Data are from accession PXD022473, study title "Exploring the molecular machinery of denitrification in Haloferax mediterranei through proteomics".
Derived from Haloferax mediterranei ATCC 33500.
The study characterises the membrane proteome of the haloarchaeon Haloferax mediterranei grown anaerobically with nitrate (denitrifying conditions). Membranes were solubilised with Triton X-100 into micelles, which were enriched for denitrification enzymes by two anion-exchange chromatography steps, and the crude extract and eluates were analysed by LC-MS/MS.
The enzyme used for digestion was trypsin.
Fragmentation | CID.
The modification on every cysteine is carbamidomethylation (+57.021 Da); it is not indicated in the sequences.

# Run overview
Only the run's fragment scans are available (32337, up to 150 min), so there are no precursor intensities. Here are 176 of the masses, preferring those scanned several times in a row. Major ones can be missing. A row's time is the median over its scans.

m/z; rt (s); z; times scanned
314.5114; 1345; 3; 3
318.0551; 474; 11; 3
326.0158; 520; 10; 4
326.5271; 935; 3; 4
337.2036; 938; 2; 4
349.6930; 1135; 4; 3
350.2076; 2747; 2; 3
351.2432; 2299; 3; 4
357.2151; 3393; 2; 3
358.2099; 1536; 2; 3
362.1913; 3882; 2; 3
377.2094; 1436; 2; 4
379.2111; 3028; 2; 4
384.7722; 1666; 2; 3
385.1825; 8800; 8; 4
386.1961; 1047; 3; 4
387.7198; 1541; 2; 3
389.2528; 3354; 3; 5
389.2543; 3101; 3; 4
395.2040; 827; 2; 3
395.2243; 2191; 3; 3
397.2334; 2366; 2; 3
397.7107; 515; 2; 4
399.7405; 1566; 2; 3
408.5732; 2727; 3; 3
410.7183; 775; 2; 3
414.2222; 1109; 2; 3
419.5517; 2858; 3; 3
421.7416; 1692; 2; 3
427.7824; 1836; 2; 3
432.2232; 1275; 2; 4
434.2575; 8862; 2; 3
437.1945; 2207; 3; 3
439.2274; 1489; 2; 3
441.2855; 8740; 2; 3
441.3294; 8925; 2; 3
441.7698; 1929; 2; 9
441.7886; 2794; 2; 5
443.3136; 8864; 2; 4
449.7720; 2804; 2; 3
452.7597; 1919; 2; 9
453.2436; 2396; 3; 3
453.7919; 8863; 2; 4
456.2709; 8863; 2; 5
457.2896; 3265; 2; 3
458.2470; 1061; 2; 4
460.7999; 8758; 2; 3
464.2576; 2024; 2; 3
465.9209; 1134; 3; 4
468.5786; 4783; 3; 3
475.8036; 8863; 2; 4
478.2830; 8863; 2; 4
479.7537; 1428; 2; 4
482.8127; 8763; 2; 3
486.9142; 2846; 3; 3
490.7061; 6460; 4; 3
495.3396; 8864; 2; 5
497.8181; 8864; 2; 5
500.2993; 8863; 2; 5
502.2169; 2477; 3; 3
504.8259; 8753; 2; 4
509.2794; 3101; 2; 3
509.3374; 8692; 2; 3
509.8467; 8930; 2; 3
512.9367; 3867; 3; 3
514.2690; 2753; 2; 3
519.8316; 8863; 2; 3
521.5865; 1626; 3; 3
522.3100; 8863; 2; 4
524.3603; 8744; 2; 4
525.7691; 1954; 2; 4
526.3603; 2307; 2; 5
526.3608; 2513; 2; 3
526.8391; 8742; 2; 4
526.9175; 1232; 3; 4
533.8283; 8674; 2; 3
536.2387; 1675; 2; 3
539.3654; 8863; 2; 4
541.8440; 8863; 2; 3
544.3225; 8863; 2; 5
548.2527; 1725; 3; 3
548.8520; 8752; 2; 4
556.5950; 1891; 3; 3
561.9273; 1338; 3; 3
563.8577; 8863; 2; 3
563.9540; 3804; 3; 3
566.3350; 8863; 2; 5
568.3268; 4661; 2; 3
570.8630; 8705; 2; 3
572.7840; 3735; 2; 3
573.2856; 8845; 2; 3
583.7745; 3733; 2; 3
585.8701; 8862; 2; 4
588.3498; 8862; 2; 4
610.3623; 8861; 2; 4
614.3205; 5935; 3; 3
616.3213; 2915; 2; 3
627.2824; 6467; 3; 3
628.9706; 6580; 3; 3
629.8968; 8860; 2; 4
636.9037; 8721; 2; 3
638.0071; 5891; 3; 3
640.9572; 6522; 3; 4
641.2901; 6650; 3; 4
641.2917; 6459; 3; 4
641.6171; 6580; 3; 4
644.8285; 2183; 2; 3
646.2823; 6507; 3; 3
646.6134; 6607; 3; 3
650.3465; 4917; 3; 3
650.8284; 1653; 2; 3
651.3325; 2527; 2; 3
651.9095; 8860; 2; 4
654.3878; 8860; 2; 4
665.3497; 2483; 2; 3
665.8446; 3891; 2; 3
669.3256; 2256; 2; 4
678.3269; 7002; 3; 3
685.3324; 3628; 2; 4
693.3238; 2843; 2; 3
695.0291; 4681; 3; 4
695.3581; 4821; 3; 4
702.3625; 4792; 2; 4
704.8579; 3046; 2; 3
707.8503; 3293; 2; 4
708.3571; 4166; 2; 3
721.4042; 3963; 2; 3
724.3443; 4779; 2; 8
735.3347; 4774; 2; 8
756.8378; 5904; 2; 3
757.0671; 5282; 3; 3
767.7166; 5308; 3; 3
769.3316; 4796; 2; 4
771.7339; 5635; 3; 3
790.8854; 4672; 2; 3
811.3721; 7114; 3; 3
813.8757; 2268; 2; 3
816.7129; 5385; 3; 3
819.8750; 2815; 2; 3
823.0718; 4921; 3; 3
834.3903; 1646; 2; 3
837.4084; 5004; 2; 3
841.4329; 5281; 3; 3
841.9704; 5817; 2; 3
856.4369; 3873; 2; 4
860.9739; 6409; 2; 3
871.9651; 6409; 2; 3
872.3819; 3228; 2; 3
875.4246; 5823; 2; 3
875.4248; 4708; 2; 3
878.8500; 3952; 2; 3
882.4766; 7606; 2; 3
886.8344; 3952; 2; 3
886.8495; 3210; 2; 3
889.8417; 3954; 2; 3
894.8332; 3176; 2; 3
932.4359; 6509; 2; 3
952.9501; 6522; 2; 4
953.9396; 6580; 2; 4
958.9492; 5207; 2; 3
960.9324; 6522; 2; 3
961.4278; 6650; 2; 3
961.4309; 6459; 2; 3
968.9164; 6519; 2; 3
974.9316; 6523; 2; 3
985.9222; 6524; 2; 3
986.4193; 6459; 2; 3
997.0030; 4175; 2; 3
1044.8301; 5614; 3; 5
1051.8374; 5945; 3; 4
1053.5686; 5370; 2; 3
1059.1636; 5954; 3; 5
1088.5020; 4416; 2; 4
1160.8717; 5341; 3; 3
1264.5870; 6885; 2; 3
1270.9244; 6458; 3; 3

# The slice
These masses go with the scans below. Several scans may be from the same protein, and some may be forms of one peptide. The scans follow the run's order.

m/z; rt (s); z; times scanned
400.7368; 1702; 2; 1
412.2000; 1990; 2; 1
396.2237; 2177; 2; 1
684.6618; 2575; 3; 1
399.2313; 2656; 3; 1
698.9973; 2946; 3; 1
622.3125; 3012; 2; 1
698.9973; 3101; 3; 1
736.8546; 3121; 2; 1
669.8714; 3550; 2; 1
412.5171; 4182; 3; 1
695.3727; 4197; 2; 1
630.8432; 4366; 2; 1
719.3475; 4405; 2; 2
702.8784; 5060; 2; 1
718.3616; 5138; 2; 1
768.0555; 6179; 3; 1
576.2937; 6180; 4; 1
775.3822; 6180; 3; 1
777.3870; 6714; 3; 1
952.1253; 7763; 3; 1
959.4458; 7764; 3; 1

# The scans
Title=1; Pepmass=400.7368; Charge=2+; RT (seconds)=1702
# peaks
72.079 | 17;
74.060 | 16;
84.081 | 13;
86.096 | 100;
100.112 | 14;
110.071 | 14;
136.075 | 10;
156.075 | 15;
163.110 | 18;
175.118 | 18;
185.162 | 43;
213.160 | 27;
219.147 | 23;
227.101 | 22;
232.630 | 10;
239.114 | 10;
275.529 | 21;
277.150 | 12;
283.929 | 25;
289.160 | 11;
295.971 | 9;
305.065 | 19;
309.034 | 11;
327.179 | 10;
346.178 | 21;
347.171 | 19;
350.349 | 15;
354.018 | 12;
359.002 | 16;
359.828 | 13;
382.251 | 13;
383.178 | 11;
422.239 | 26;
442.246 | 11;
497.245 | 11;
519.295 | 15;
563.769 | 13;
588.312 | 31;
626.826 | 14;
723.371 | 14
Explained peaks: Imm-V at 72.08, Imm-L/I at 86.10, y(1) at 175.12, a(2) at 185.16, b(2) at 213.16, y(2) at 289.16, y(3) at 346.18, y(4)-NH3 at 442.25, y(5) at 588.31
Proposed sequence: LVELGNR
Probability: 0.85
Next best: LVALDGGR (prob. 0.10)
Protein: NADH-dependent flavin oxidoreductase (yqjM2, I3R367)

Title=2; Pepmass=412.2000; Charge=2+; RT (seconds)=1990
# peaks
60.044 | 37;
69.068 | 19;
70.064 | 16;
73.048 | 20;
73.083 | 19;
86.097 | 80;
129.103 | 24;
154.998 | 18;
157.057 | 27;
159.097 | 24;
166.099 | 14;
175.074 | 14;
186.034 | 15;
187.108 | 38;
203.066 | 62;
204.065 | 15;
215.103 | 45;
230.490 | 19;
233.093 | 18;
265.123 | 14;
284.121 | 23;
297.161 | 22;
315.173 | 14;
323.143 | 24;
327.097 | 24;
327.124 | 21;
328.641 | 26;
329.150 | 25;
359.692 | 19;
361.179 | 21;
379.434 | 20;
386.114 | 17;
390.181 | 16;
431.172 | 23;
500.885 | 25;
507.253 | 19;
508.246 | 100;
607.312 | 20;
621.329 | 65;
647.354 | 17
Explained peaks: a(1) at 60.04, Imm-L/I at 86.10, a(2) at 175.07, b(2) at 203.07, b(4) at 431.17, y(4) at 508.25, y(5) at 621.33
Proposed sequence: SDIDAFR
Probability: 0.90
Next best: n/a
Protein: Uncharacterized protein (HFX_5173, I3R9U7)

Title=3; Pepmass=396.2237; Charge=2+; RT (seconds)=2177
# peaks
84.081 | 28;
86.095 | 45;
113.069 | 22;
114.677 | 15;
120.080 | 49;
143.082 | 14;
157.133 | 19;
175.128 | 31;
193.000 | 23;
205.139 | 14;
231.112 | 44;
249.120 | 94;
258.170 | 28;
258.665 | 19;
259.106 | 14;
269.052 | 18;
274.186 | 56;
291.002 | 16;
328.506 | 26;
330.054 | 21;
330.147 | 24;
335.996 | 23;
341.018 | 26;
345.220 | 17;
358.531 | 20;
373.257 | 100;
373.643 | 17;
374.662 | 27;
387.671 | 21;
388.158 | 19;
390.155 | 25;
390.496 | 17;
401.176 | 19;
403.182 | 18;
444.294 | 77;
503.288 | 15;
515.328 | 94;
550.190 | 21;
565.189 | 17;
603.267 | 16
Explained peaks: Imm-F at 120.08, internal AA at 143.08, a(2) at 249.12, y(5)++ at 258.17, b(2)-H2O at 259.11, y(2) at 274.19, b(3)-H2O at 330.15, y(3) at 373.26, b(4)-H2O at 401.18, y(4) at 444.29, y(5) at 515.33
Proposed sequence: EFAAVVR
Probability: 0.98
Next best: n/a
Protein: UDP diphosphate synthase (uppS, I3R704)

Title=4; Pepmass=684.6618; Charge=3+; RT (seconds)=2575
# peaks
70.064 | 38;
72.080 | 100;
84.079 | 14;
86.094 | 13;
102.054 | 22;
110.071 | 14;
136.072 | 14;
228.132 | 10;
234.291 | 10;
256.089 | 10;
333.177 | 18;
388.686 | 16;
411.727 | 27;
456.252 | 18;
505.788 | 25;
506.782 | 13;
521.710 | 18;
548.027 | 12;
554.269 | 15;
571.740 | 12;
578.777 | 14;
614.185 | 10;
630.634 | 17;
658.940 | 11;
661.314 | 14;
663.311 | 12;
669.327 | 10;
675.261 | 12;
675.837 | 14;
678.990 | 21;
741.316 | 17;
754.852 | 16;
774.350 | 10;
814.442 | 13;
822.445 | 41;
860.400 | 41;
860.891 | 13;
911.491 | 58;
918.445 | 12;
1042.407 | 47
Explained peaks: Imm-P at 70.06, Imm-V at 72.08, Imm-K-NH3 at 84.08, Imm-L/I at 86.09, Imm-E at 102.05, y(3) at 333.18, y(8)++ at 456.25, y(9)++ at 505.79, b(8)++ at 521.71, precursor-NH3+++ at 678.99, b(5) at 741.32, y(7) at 814.44, b(14)++ at 860.40, y(8) at 911.49, b(8) at 1042.41
Proposed sequence: YREEYGEDVPLRPDDKA
Probability: 0.90
Next best: n/a
Protein: Gas vesicle protein C (gvpC, Q02228)

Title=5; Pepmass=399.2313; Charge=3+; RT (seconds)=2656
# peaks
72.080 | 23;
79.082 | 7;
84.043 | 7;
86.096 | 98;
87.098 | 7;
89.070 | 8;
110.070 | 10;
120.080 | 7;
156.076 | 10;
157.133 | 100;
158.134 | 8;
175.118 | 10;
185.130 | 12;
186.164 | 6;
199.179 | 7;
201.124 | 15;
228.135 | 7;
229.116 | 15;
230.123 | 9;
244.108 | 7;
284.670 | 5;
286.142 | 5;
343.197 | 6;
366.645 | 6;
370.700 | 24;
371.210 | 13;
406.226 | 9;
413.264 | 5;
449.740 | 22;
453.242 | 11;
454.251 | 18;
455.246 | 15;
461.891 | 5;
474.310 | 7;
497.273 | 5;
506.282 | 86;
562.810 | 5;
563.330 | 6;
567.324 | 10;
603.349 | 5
Explained peaks: Imm-V at 72.08, Imm-L/I at 86.10, Imm-L/I M+1 at 87.10, Imm-H at 110.07, a(2) at 157.13, y(1) at 175.12, b(2) at 185.13, internal LS at 201.12, y(6)++ at 370.70, y(7)++ at 406.23, y(8)++ at 449.74, y(4) at 474.31, y(9)-H2O++ at 497.27, y(9)++ at 506.28, y(5) at 603.35
Proposed sequence: AILSAHESLVR
Probability: 0.99
Next best: n/a
Protein: Uncharacterized protein (HFX_5173, I3R9U7)

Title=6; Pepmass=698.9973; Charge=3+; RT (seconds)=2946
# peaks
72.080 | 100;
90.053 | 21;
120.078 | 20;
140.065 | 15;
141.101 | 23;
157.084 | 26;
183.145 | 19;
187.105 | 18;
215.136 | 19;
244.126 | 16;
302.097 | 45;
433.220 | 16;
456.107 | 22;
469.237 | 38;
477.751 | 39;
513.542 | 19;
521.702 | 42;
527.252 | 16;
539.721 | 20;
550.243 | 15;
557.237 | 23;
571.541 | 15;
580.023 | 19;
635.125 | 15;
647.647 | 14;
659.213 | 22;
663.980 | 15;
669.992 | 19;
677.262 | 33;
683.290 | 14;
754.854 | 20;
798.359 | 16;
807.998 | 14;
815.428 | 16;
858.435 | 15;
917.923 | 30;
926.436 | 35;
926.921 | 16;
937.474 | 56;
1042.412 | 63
Explained peaks: Imm-V at 72.08, y(1) at 90.05, y(2)-NH3 at 244.13, internal GED at 302.10, y(8)-NH3++ at 469.24, y(8)++ at 477.75, b(8)++ at 521.70, b(15)++ at 917.92, y(8)-NH3 at 937.47, b(8) at 1042.41
Proposed sequence: YREEYGEDVPLRPDDK(+43.01)A
Probability: 0.40
Next best: n/a
Protein: Gas vesicle protein C (gvpC, Q02228), if the peptide is right

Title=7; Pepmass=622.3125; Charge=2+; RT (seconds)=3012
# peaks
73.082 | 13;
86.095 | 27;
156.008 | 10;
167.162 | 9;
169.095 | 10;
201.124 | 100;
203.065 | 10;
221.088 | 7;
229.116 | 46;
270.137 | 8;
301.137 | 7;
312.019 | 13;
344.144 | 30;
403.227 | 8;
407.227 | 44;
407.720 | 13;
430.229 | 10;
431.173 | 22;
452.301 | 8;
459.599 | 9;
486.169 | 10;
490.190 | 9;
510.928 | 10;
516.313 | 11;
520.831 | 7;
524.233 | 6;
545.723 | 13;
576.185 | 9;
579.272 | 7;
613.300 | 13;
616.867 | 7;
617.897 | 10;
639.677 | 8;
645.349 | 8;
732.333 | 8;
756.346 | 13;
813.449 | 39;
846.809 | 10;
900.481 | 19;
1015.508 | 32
Explained peaks: Imm-L/I at 86.10, internal PA at 169.10, a(2) at 201.12, internal DS at 203.07, b(2) at 229.12, b(3) at 344.14, y(3) at 403.23, y(7)++ at 407.23, b(4) at 431.17, y(4) at 516.31, precursor-H2O++ at 613.30, y(5) at 645.35, y(7) at 813.45, y(8) at 900.48, y(9) at 1015.51
Proposed sequence: DIDSPAEIEVR
Probability: 0.99
Next best: n/a
Protein: UDP diphosphate synthase (uppS, I3R704)

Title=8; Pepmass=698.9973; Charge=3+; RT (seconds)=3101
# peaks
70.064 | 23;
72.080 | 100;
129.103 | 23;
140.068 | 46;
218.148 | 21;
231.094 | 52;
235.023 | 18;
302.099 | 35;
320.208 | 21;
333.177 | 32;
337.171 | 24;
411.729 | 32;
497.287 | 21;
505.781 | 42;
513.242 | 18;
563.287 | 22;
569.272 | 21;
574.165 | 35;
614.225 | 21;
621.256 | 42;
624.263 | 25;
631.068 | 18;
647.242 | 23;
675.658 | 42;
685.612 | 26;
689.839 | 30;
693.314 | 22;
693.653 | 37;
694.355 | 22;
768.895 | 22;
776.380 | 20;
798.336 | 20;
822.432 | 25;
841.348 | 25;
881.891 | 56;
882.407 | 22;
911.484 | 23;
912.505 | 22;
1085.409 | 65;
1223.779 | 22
Explained peaks: Imm-P at 70.06, Imm-V at 72.08, y(2) at 218.15, y(3) at 333.18, y(9)++ at 505.78, y(10)++ at 563.29, b(4) at 621.26, precursor-NH3+++ at 693.31, precursor-NH3+++ M+1 at 693.65, b(6) at 841.35, b(14)++ at 881.89, y(8) at 911.48, b(8) at 1085.41
Proposed sequence: (+43.01)-YREEYGEDVPLRPDDKA
Probability: 0.35
Next best: n/a
Protein: Gas vesicle protein C (gvpC, Q02228), if the peptide is right

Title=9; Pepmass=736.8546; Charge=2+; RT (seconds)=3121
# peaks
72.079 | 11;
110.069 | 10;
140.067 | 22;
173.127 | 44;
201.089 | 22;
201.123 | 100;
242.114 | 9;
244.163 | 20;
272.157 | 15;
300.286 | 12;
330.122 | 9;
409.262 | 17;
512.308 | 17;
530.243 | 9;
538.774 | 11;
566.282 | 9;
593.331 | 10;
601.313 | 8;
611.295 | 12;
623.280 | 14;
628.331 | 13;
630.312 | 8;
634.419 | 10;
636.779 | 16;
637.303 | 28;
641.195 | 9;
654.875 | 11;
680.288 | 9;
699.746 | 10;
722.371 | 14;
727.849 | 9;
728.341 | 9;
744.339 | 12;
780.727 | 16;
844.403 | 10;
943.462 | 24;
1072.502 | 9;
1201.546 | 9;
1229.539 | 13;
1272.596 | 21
Explained peaks: Imm-V at 72.08, a(2) at 173.13, b(2) at 201.12, y(2) at 244.16, b(3) at 272.16, b(5) at 530.24, y(5) at 601.31, b(6)-H2O at 611.30, precursor-H2O++ at 727.85, precursor-NH3++ at 728.34, b(7) at 744.34, y(8) at 844.40, y(9) at 943.46, y(10) at 1072.50, y(11) at 1201.55, b(12) at 1229.54, y(12) at 1272.60
Proposed sequence: SLAEEVDAGEIDPK
Probability: 0.90
Next best: n/a
Protein: UDP diphosphate synthase (uppS, I3R704)

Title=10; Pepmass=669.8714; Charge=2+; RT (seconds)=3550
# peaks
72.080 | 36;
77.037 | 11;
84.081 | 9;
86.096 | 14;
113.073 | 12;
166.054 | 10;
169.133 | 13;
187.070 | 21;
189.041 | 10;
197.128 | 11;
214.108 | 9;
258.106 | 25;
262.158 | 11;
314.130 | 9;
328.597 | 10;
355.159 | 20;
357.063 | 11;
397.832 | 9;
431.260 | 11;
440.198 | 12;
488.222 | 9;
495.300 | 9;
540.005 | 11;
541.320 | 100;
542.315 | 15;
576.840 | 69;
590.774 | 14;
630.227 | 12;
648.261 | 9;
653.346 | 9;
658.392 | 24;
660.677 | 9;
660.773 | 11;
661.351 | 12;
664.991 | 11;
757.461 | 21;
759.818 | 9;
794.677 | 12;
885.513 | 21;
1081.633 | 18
Explained peaks: Imm-V at 72.08, Imm-K-NH3 at 84.08, Imm-L/I at 86.10, internal PV-CO at 169.13, b(2) at 187.07, internal PV at 197.13, b(3) at 258.11, b(4) at 355.16, y(5) at 431.26, y(11)++ at 541.32, y(12)++ at 576.84, y(7) at 658.39, precursor-NH3++ at 661.35, y(8) at 757.46, y(9) at 885.51, y(11) at 1081.63
Proposed sequence: ADAPVQVNIGLGGK
Probability: 0.99
Next best: n/a
Protein: UDP diphosphate synthase (uppS, I3R704)

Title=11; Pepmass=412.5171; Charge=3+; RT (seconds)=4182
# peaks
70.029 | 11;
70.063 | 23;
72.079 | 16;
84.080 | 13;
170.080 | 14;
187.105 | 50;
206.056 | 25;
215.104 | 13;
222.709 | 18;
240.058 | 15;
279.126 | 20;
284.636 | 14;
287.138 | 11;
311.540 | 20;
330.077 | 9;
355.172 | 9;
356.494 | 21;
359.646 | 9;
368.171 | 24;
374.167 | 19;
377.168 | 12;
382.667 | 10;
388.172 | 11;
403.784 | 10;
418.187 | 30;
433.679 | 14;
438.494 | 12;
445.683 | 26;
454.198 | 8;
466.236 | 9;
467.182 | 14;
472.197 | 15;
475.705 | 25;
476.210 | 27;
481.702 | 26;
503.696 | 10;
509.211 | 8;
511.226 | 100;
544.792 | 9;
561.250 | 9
Explained peaks: nothing assigned
Proposed sequence: none found

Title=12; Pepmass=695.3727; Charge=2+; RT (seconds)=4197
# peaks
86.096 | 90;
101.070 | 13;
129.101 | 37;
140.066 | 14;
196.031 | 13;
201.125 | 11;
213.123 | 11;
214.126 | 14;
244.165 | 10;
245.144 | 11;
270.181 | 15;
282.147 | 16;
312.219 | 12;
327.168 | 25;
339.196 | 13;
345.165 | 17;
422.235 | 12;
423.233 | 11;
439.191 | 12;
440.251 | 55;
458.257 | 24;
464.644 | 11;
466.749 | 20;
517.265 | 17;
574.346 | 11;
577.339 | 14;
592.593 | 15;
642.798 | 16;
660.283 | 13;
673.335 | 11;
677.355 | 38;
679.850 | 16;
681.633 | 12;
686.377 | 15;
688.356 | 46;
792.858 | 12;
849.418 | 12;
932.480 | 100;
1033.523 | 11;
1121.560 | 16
Explained peaks: Imm-L/I at 86.10, a(2) at 129.10, b(3) at 270.18, b(4)-H2O at 339.20, b(5)-H2O at 440.25, b(5) at 458.26, y(9)++ at 517.27, y(6) at 688.36, y(8) at 932.48, y(9) at 1033.52
Proposed sequence: GVLSTPFPSVTER
Probability: 0.90
Next best: n/a
Protein: Uncharacterized protein (HFX_5173, I3R9U7)

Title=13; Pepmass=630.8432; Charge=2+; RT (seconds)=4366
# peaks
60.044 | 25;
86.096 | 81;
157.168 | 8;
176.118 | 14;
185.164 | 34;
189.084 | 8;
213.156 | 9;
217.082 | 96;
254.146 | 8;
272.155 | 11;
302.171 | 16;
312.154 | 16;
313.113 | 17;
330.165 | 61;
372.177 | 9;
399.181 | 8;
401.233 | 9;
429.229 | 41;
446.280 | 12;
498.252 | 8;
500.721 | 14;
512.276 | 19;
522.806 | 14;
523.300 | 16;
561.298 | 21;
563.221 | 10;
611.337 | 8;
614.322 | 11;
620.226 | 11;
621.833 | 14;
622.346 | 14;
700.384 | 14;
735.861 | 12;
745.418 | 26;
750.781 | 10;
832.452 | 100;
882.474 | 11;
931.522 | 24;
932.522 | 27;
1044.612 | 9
Explained peaks: a(1) at 60.04, Imm-L/I at 86.10, a(2) at 189.08, b(2) at 217.08, a(3) at 302.17, b(3)-H2O at 312.15, b(3) at 330.17, b(4) at 429.23, y(4) at 446.28, b(5)-H2O at 498.25, y(10)++ at 522.81, y(5) at 561.30, b(6)-H2O at 611.34, y(6)-H2O at 614.32, precursor-H2O++ at 621.83, b(7) at 700.38, y(7) at 745.42, y(8) at 832.45, y(9) at 931.52, y(9) M+1 at 932.52, y(10) at 1044.61
Proposed sequence: SEIVSLADSLAR
Probability: 0.99
Next best: n/a
Protein: Uncharacterized protein (HFX_5173, I3R9U7)

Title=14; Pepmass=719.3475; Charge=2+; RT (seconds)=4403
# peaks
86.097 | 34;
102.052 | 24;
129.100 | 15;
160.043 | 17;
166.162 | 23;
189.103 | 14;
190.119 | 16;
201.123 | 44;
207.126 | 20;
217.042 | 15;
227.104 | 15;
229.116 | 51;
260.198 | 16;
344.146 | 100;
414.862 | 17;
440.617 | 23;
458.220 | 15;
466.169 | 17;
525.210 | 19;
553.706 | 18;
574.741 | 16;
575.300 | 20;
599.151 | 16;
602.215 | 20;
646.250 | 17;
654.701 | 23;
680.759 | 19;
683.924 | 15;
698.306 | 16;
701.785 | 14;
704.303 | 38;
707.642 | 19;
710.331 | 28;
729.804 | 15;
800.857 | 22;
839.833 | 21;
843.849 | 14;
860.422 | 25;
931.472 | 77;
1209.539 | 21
Explained peaks: Imm-L/I at 86.10, y(1)-H2O at 129.10, a(2) at 201.12, b(2) at 229.12, y(2) at 260.20, b(3) at 344.15, y(5) at 575.30, precursor-H2O++ at 710.33, y(8) at 860.42, y(9) at 931.47
Proposed sequence: DLDYADGLADELK
Probability: 0.90
Next best: n/a
Protein: Uncharacterized protein (HFX_5173, I3R9U7)

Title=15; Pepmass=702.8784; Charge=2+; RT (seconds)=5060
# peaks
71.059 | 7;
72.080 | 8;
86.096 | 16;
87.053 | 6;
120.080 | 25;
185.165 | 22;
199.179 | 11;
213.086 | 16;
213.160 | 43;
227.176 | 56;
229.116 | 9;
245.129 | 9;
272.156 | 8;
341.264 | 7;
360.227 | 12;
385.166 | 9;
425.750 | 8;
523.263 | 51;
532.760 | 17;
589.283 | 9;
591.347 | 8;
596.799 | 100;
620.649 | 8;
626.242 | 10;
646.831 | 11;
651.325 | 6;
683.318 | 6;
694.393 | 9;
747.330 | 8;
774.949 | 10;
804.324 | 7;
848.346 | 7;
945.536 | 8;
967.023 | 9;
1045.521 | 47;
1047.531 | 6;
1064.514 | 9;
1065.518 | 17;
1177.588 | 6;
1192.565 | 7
Explained peaks: nothing assigned
Proposed sequence: not identified

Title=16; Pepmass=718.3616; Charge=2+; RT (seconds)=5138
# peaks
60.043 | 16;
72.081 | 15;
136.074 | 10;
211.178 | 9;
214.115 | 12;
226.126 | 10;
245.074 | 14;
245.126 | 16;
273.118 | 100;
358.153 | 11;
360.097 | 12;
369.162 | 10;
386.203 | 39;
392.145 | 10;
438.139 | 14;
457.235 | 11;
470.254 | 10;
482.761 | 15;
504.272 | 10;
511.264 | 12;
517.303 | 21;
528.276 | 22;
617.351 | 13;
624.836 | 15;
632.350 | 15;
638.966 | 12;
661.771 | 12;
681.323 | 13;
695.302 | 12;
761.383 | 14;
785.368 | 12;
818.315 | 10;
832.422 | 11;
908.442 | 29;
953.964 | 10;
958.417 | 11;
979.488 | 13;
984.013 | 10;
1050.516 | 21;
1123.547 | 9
Explained peaks: Imm-S at 60.04, internal ED at 245.07, a(3) at 245.13, b(3) at 273.12, b(4) at 386.20, internal FED at 392.15, b(5) at 457.24, y(5) at 517.30, b(6) at 528.28, y(7) at 761.38, y(8) at 908.44, y(9) at 979.49, y(10) at 1050.52
Proposed sequence: NSAIAAFEDALASR
Probability: 0.90
Next best: n/a
Protein: Uncharacterized protein (HFX_5173, I3R9U7)

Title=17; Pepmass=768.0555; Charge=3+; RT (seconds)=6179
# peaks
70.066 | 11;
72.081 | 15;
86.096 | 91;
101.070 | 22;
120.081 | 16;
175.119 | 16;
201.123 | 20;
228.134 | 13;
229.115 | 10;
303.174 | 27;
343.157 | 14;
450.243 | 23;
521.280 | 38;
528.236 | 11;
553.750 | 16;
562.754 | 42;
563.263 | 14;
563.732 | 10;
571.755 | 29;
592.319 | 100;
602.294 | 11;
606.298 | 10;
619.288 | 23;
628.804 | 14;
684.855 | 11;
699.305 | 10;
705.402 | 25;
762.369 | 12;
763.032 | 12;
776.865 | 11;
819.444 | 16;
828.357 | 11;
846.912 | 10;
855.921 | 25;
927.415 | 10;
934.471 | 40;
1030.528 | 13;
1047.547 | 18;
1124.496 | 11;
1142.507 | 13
Explained peaks: Imm-V at 72.08, Imm-L/I at 86.10, Imm-Q at 101.07, Imm-F at 120.08, y(1) at 175.12, internal SL at 201.12, internal VQ at 228.13, y(2) at 303.17, internal LDN at 343.16, y(3) at 450.24, y(4) at 521.28, b(9)++ at 528.24, b(10)-H2O++ at 562.75, b(10)++ at 571.76, y(5) at 592.32, b(11)-H2O++ at 619.29, b(6) at 699.31, y(6) at 705.40, precursor-NH3+++ at 762.37, y(7) at 819.44, b(7) at 828.36, b(15)-H2O++ at 846.91, b(15)++ at 855.92, b(8) at 927.42, y(8) at 934.47, y(9)-NH3 at 1030.53, y(9) at 1047.55, b(10)-H2O at 1124.50, b(10) at 1142.51
Proposed sequence: EEFHGVEVQSLLDNIAAFQR
Probability: 0.99
Next best: n/a
Protein: Gas vesicle protein C (gvpC, Q02228)

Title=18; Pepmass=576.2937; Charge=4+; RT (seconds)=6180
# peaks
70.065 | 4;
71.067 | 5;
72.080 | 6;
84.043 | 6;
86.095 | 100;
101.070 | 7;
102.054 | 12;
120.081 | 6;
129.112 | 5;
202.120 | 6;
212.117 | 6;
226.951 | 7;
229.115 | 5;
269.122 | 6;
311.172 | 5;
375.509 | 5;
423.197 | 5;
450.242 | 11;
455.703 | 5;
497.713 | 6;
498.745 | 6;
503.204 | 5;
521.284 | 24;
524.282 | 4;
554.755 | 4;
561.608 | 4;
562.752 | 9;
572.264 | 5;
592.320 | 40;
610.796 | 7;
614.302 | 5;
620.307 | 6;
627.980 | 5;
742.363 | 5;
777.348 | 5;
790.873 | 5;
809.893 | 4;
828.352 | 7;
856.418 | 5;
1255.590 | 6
Same neutral mass as scan 17, at another charge and at about the same time. The peaks in common include scan 17's b(7), y(3), y(4) and y(5).
Explained peaks: Imm-V at 72.08, Imm-E-H2O at 84.04, Imm-L/I at 86.10, Imm-Q at 101.07, a(1) at 102.05, Imm-F at 120.08, Imm-R at 129.11, internal HGVE at 423.20, y(3) at 450.24, y(4) at 521.28, y(9)++ at 524.28, b(10)-H2O++ at 562.75, y(5) at 592.32, b(13)++ at 742.36, b(14)-NH3++ at 790.87, b(7) at 828.35, b(11) at 1255.59
Proposed sequence: EEFHGVEVQSLLDNIAAFQR
Probability: 0.90
Next best: n/a
Protein: Gas vesicle protein C (gvpC, Q02228)

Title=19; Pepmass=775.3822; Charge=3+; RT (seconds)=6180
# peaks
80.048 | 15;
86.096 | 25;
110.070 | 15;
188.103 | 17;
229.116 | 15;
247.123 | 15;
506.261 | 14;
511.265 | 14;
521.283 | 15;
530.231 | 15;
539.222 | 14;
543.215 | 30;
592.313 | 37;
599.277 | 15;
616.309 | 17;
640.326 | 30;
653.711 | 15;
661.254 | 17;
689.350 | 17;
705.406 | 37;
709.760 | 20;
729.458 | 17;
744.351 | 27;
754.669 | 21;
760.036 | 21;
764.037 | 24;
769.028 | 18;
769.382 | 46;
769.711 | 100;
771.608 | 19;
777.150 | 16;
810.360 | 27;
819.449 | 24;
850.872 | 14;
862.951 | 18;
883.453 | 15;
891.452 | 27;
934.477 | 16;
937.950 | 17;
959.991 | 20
Explained peaks: Imm-L/I at 86.10, Imm-H at 110.07, internal LD at 229.12, y(4) at 521.28, b(9)-H2O++ at 530.23, b(4) at 543.22, y(5) at 592.31, y(17)+++ at 640.33, y(18)+++ at 689.35, y(6) at 705.41, b(13)-H2O++ at 744.35, precursor-H2O+++ at 769.38, precursor-NH3+++ at 769.71, b(14)++ at 810.36, y(7) at 819.45, y(15)++ at 862.95, y(16)++ at 891.45, y(8) at 934.48, b(17)++ at 937.95, y(17)++ at 959.99
Proposed sequence: EEFHGVEVQSLLDNIAAFQR with a sodium ion in place of a proton (+21.982 Da) (unlocalised)
Probability: 0.40
Next best: n/a
Protein: Gas vesicle protein C (gvpC, Q02228), if the peptide is right

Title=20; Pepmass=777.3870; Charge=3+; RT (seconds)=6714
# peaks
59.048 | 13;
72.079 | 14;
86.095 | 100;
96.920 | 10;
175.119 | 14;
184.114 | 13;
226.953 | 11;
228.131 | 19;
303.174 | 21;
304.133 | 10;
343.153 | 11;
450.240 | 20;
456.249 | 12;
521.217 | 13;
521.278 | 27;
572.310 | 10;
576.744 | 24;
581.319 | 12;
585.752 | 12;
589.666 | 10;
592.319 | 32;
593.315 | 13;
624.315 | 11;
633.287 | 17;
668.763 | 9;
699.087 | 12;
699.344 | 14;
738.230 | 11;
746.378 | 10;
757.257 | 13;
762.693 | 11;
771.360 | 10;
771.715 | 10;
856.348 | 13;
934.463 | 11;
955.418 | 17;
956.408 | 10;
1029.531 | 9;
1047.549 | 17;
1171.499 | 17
Against scan 18, the neutral mass is about 27.99 Da heavier. The peaks in common include scan 18's y(3), y(4) and y(5). Moved by the same mass: that scan's b(7) to 856.35.
Explained peaks: Imm-V at 72.08, Imm-L/I at 86.10, y(1) at 175.12, internal VQ at 228.13, y(2) at 303.17, y(3) at 450.24, y(4) at 521.28, y(10)-NH3++ at 572.31, b(10)-H2O++ at 576.74, b(10)++ at 585.75, y(5) at 592.32, b(11)-H2O++ at 633.29, precursor-H2O+++ at 771.36, precursor-NH3+++ at 771.72, b(7) at 856.35, y(8) at 934.46, b(8) at 955.42, y(9)-H2O at 1029.53, y(9) at 1047.55
Proposed sequence: (+27.99)-EEFHGVEVQSLLDNIAAFQR
Probability: 0.70
Next best: n/a
Protein: Gas vesicle protein C (gvpC, Q02228), if the peptide is right

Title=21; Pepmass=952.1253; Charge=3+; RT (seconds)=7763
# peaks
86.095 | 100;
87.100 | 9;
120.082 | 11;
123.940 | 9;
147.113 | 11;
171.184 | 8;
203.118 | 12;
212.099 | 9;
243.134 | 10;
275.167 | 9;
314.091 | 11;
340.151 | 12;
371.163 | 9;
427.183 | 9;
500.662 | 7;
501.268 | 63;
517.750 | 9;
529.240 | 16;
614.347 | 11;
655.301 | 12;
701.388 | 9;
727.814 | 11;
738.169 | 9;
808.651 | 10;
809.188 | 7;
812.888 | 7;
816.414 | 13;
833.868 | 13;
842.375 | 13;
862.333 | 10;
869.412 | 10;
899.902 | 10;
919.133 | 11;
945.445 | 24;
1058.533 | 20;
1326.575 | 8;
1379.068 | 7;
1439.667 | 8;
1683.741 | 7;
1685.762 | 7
Explained peaks: Imm-L/I at 86.10, Imm-L/I M+1 at 87.10, y(1) at 147.11, a(2) at 203.12, internal EL at 243.13, y(3) at 275.17, y(5) at 501.27, b(5) at 529.24, y(6) at 614.35, y(7) at 701.39, y(8) at 816.41, y(9) at 945.45, y(10) at 1058.53, b(12) at 1326.58, b(13) at 1439.67, b(15) at 1683.74
Proposed sequence: VMPNSPELDLDDLEDLLEDSLPEGAK
Probability: 0.90
Next best: n/a
Protein: Elongation factor 1-beta (tef1B, I3R880)

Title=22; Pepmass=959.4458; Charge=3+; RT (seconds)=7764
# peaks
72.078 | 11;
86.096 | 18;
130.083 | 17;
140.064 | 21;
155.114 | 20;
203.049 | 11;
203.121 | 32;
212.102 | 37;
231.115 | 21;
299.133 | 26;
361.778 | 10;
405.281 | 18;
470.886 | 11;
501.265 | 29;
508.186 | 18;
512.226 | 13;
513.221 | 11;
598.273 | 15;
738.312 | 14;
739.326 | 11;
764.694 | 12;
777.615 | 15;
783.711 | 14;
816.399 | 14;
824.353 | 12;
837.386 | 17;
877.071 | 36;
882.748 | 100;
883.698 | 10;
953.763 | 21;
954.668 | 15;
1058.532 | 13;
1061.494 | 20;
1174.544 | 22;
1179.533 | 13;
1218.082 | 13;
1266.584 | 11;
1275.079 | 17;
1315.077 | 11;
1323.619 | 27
Explained peaks: Imm-V at 72.08, Imm-L/I at 86.10, y(1)-NH3 at 130.08, a(2) at 203.12, b(2) at 231.12, internal PNS at 299.13, y(5) at 501.27, b(5)-NH3 at 512.23, b(7)-NH3 at 738.31, y(8) at 816.40, precursor-NH3+++ at 953.76, y(10) at 1058.53, y(19)++ at 1061.49, y(21)++ at 1174.54, y(22)++ at 1218.08, y(23)-NH3++ at 1266.58, y(23)++ at 1275.08, y(24)-NH3++ at 1315.08, y(24)++ at 1323.62
Proposed sequence: VMPNSPELDLDDLEDLLEDSLPEGAK with a sodium ion in place of a proton (+21.982 Da); the site is not settled
Probability: 0.40
Next best: n/a
Protein: Elongation factor 1-beta (tef1B, I3R880), if the peptide is right

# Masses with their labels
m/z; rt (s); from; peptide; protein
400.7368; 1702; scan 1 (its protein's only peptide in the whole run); LVELGNR; yqjM2 (rests on one peptide)
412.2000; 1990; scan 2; SDIDAFR; Uncharacterized protein (I3R9U7)
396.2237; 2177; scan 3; EFAAVVR; uppS
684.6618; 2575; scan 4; YREEYGEDVPLRPDDKA; gvpC
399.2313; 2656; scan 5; AILSAHESLVR; Uncharacterized protein (I3R9U7)
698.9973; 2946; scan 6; YREEYGEDVPLRPDDK(+43.01)A (only a guess); gvpC, if the peptide is right
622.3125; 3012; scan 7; DIDSPAEIEVR; uppS
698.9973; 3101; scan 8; (+43.01)-YREEYGEDVPLRPDDKA (only a guess); gvpC, if the peptide is right
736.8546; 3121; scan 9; SLAEEVDAGEIDPK; uppS
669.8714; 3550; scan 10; ADAPVQVNIGLGGK; uppS
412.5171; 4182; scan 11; no label; -
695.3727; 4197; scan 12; GVLSTPFPSVTER; Uncharacterized protein (I3R9U7)
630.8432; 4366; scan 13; SEIVSLADSLAR; Uncharacterized protein (I3R9U7)
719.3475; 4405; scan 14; DLDYADGLADELK; Uncharacterized protein (I3R9U7)
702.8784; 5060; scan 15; no label; -
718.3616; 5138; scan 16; NSAIAAFEDALASR; Uncharacterized protein (I3R9U7)
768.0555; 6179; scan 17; EEFHGVEVQSLLDNIAAFQR; gvpC
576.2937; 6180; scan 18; EEFHGVEVQSLLDNIAAFQR; gvpC
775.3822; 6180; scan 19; EEFHGVEVQSLLDNIAAFQR plus a sodium ion in place of a proton (+21.982 Da), site not determined (only a guess); gvpC, if the peptide is right
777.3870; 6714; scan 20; (+27.99)-EEFHGVEVQSLLDNIAAFQR (uncertain); gvpC, if the peptide is right
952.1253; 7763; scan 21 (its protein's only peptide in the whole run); VMPNSPELDLDDLEDLLEDSLPEGAK; tef1B (rests on one peptide)
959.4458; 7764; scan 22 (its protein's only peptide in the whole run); VMPNSPELDLDDLEDLLEDSLPEGAK + a sodium ion in place of a proton (+21.982 Da) (site open) (only a guess); tef1B, if the peptide is right (rests on one peptide)

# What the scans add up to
- Scans 2, 5, 12, 13, 14 and 16: 6 peptides of Uncharacterized protein (HFX_5173, I3R9U7). These scans cover residues 60-72, 176-182, 266-277, 317-329, 336-346 and 376-389 of its 459 residues.
- Scans 3, 7, 9 and 10: 4 peptides of UDP diphosphate synthase (uppS, I3R704). These scans cover residues 77-87, 95-108 and 110-130 of its 202 residues.
- Scans 4, 17 and 18: 2 peptides of Gas vesicle protein C (gvpC, Q02228). These scans cover residues 200-219 and 365-381 of its 381 residues. Scans 6, 8, 19 and 20 may belong here too.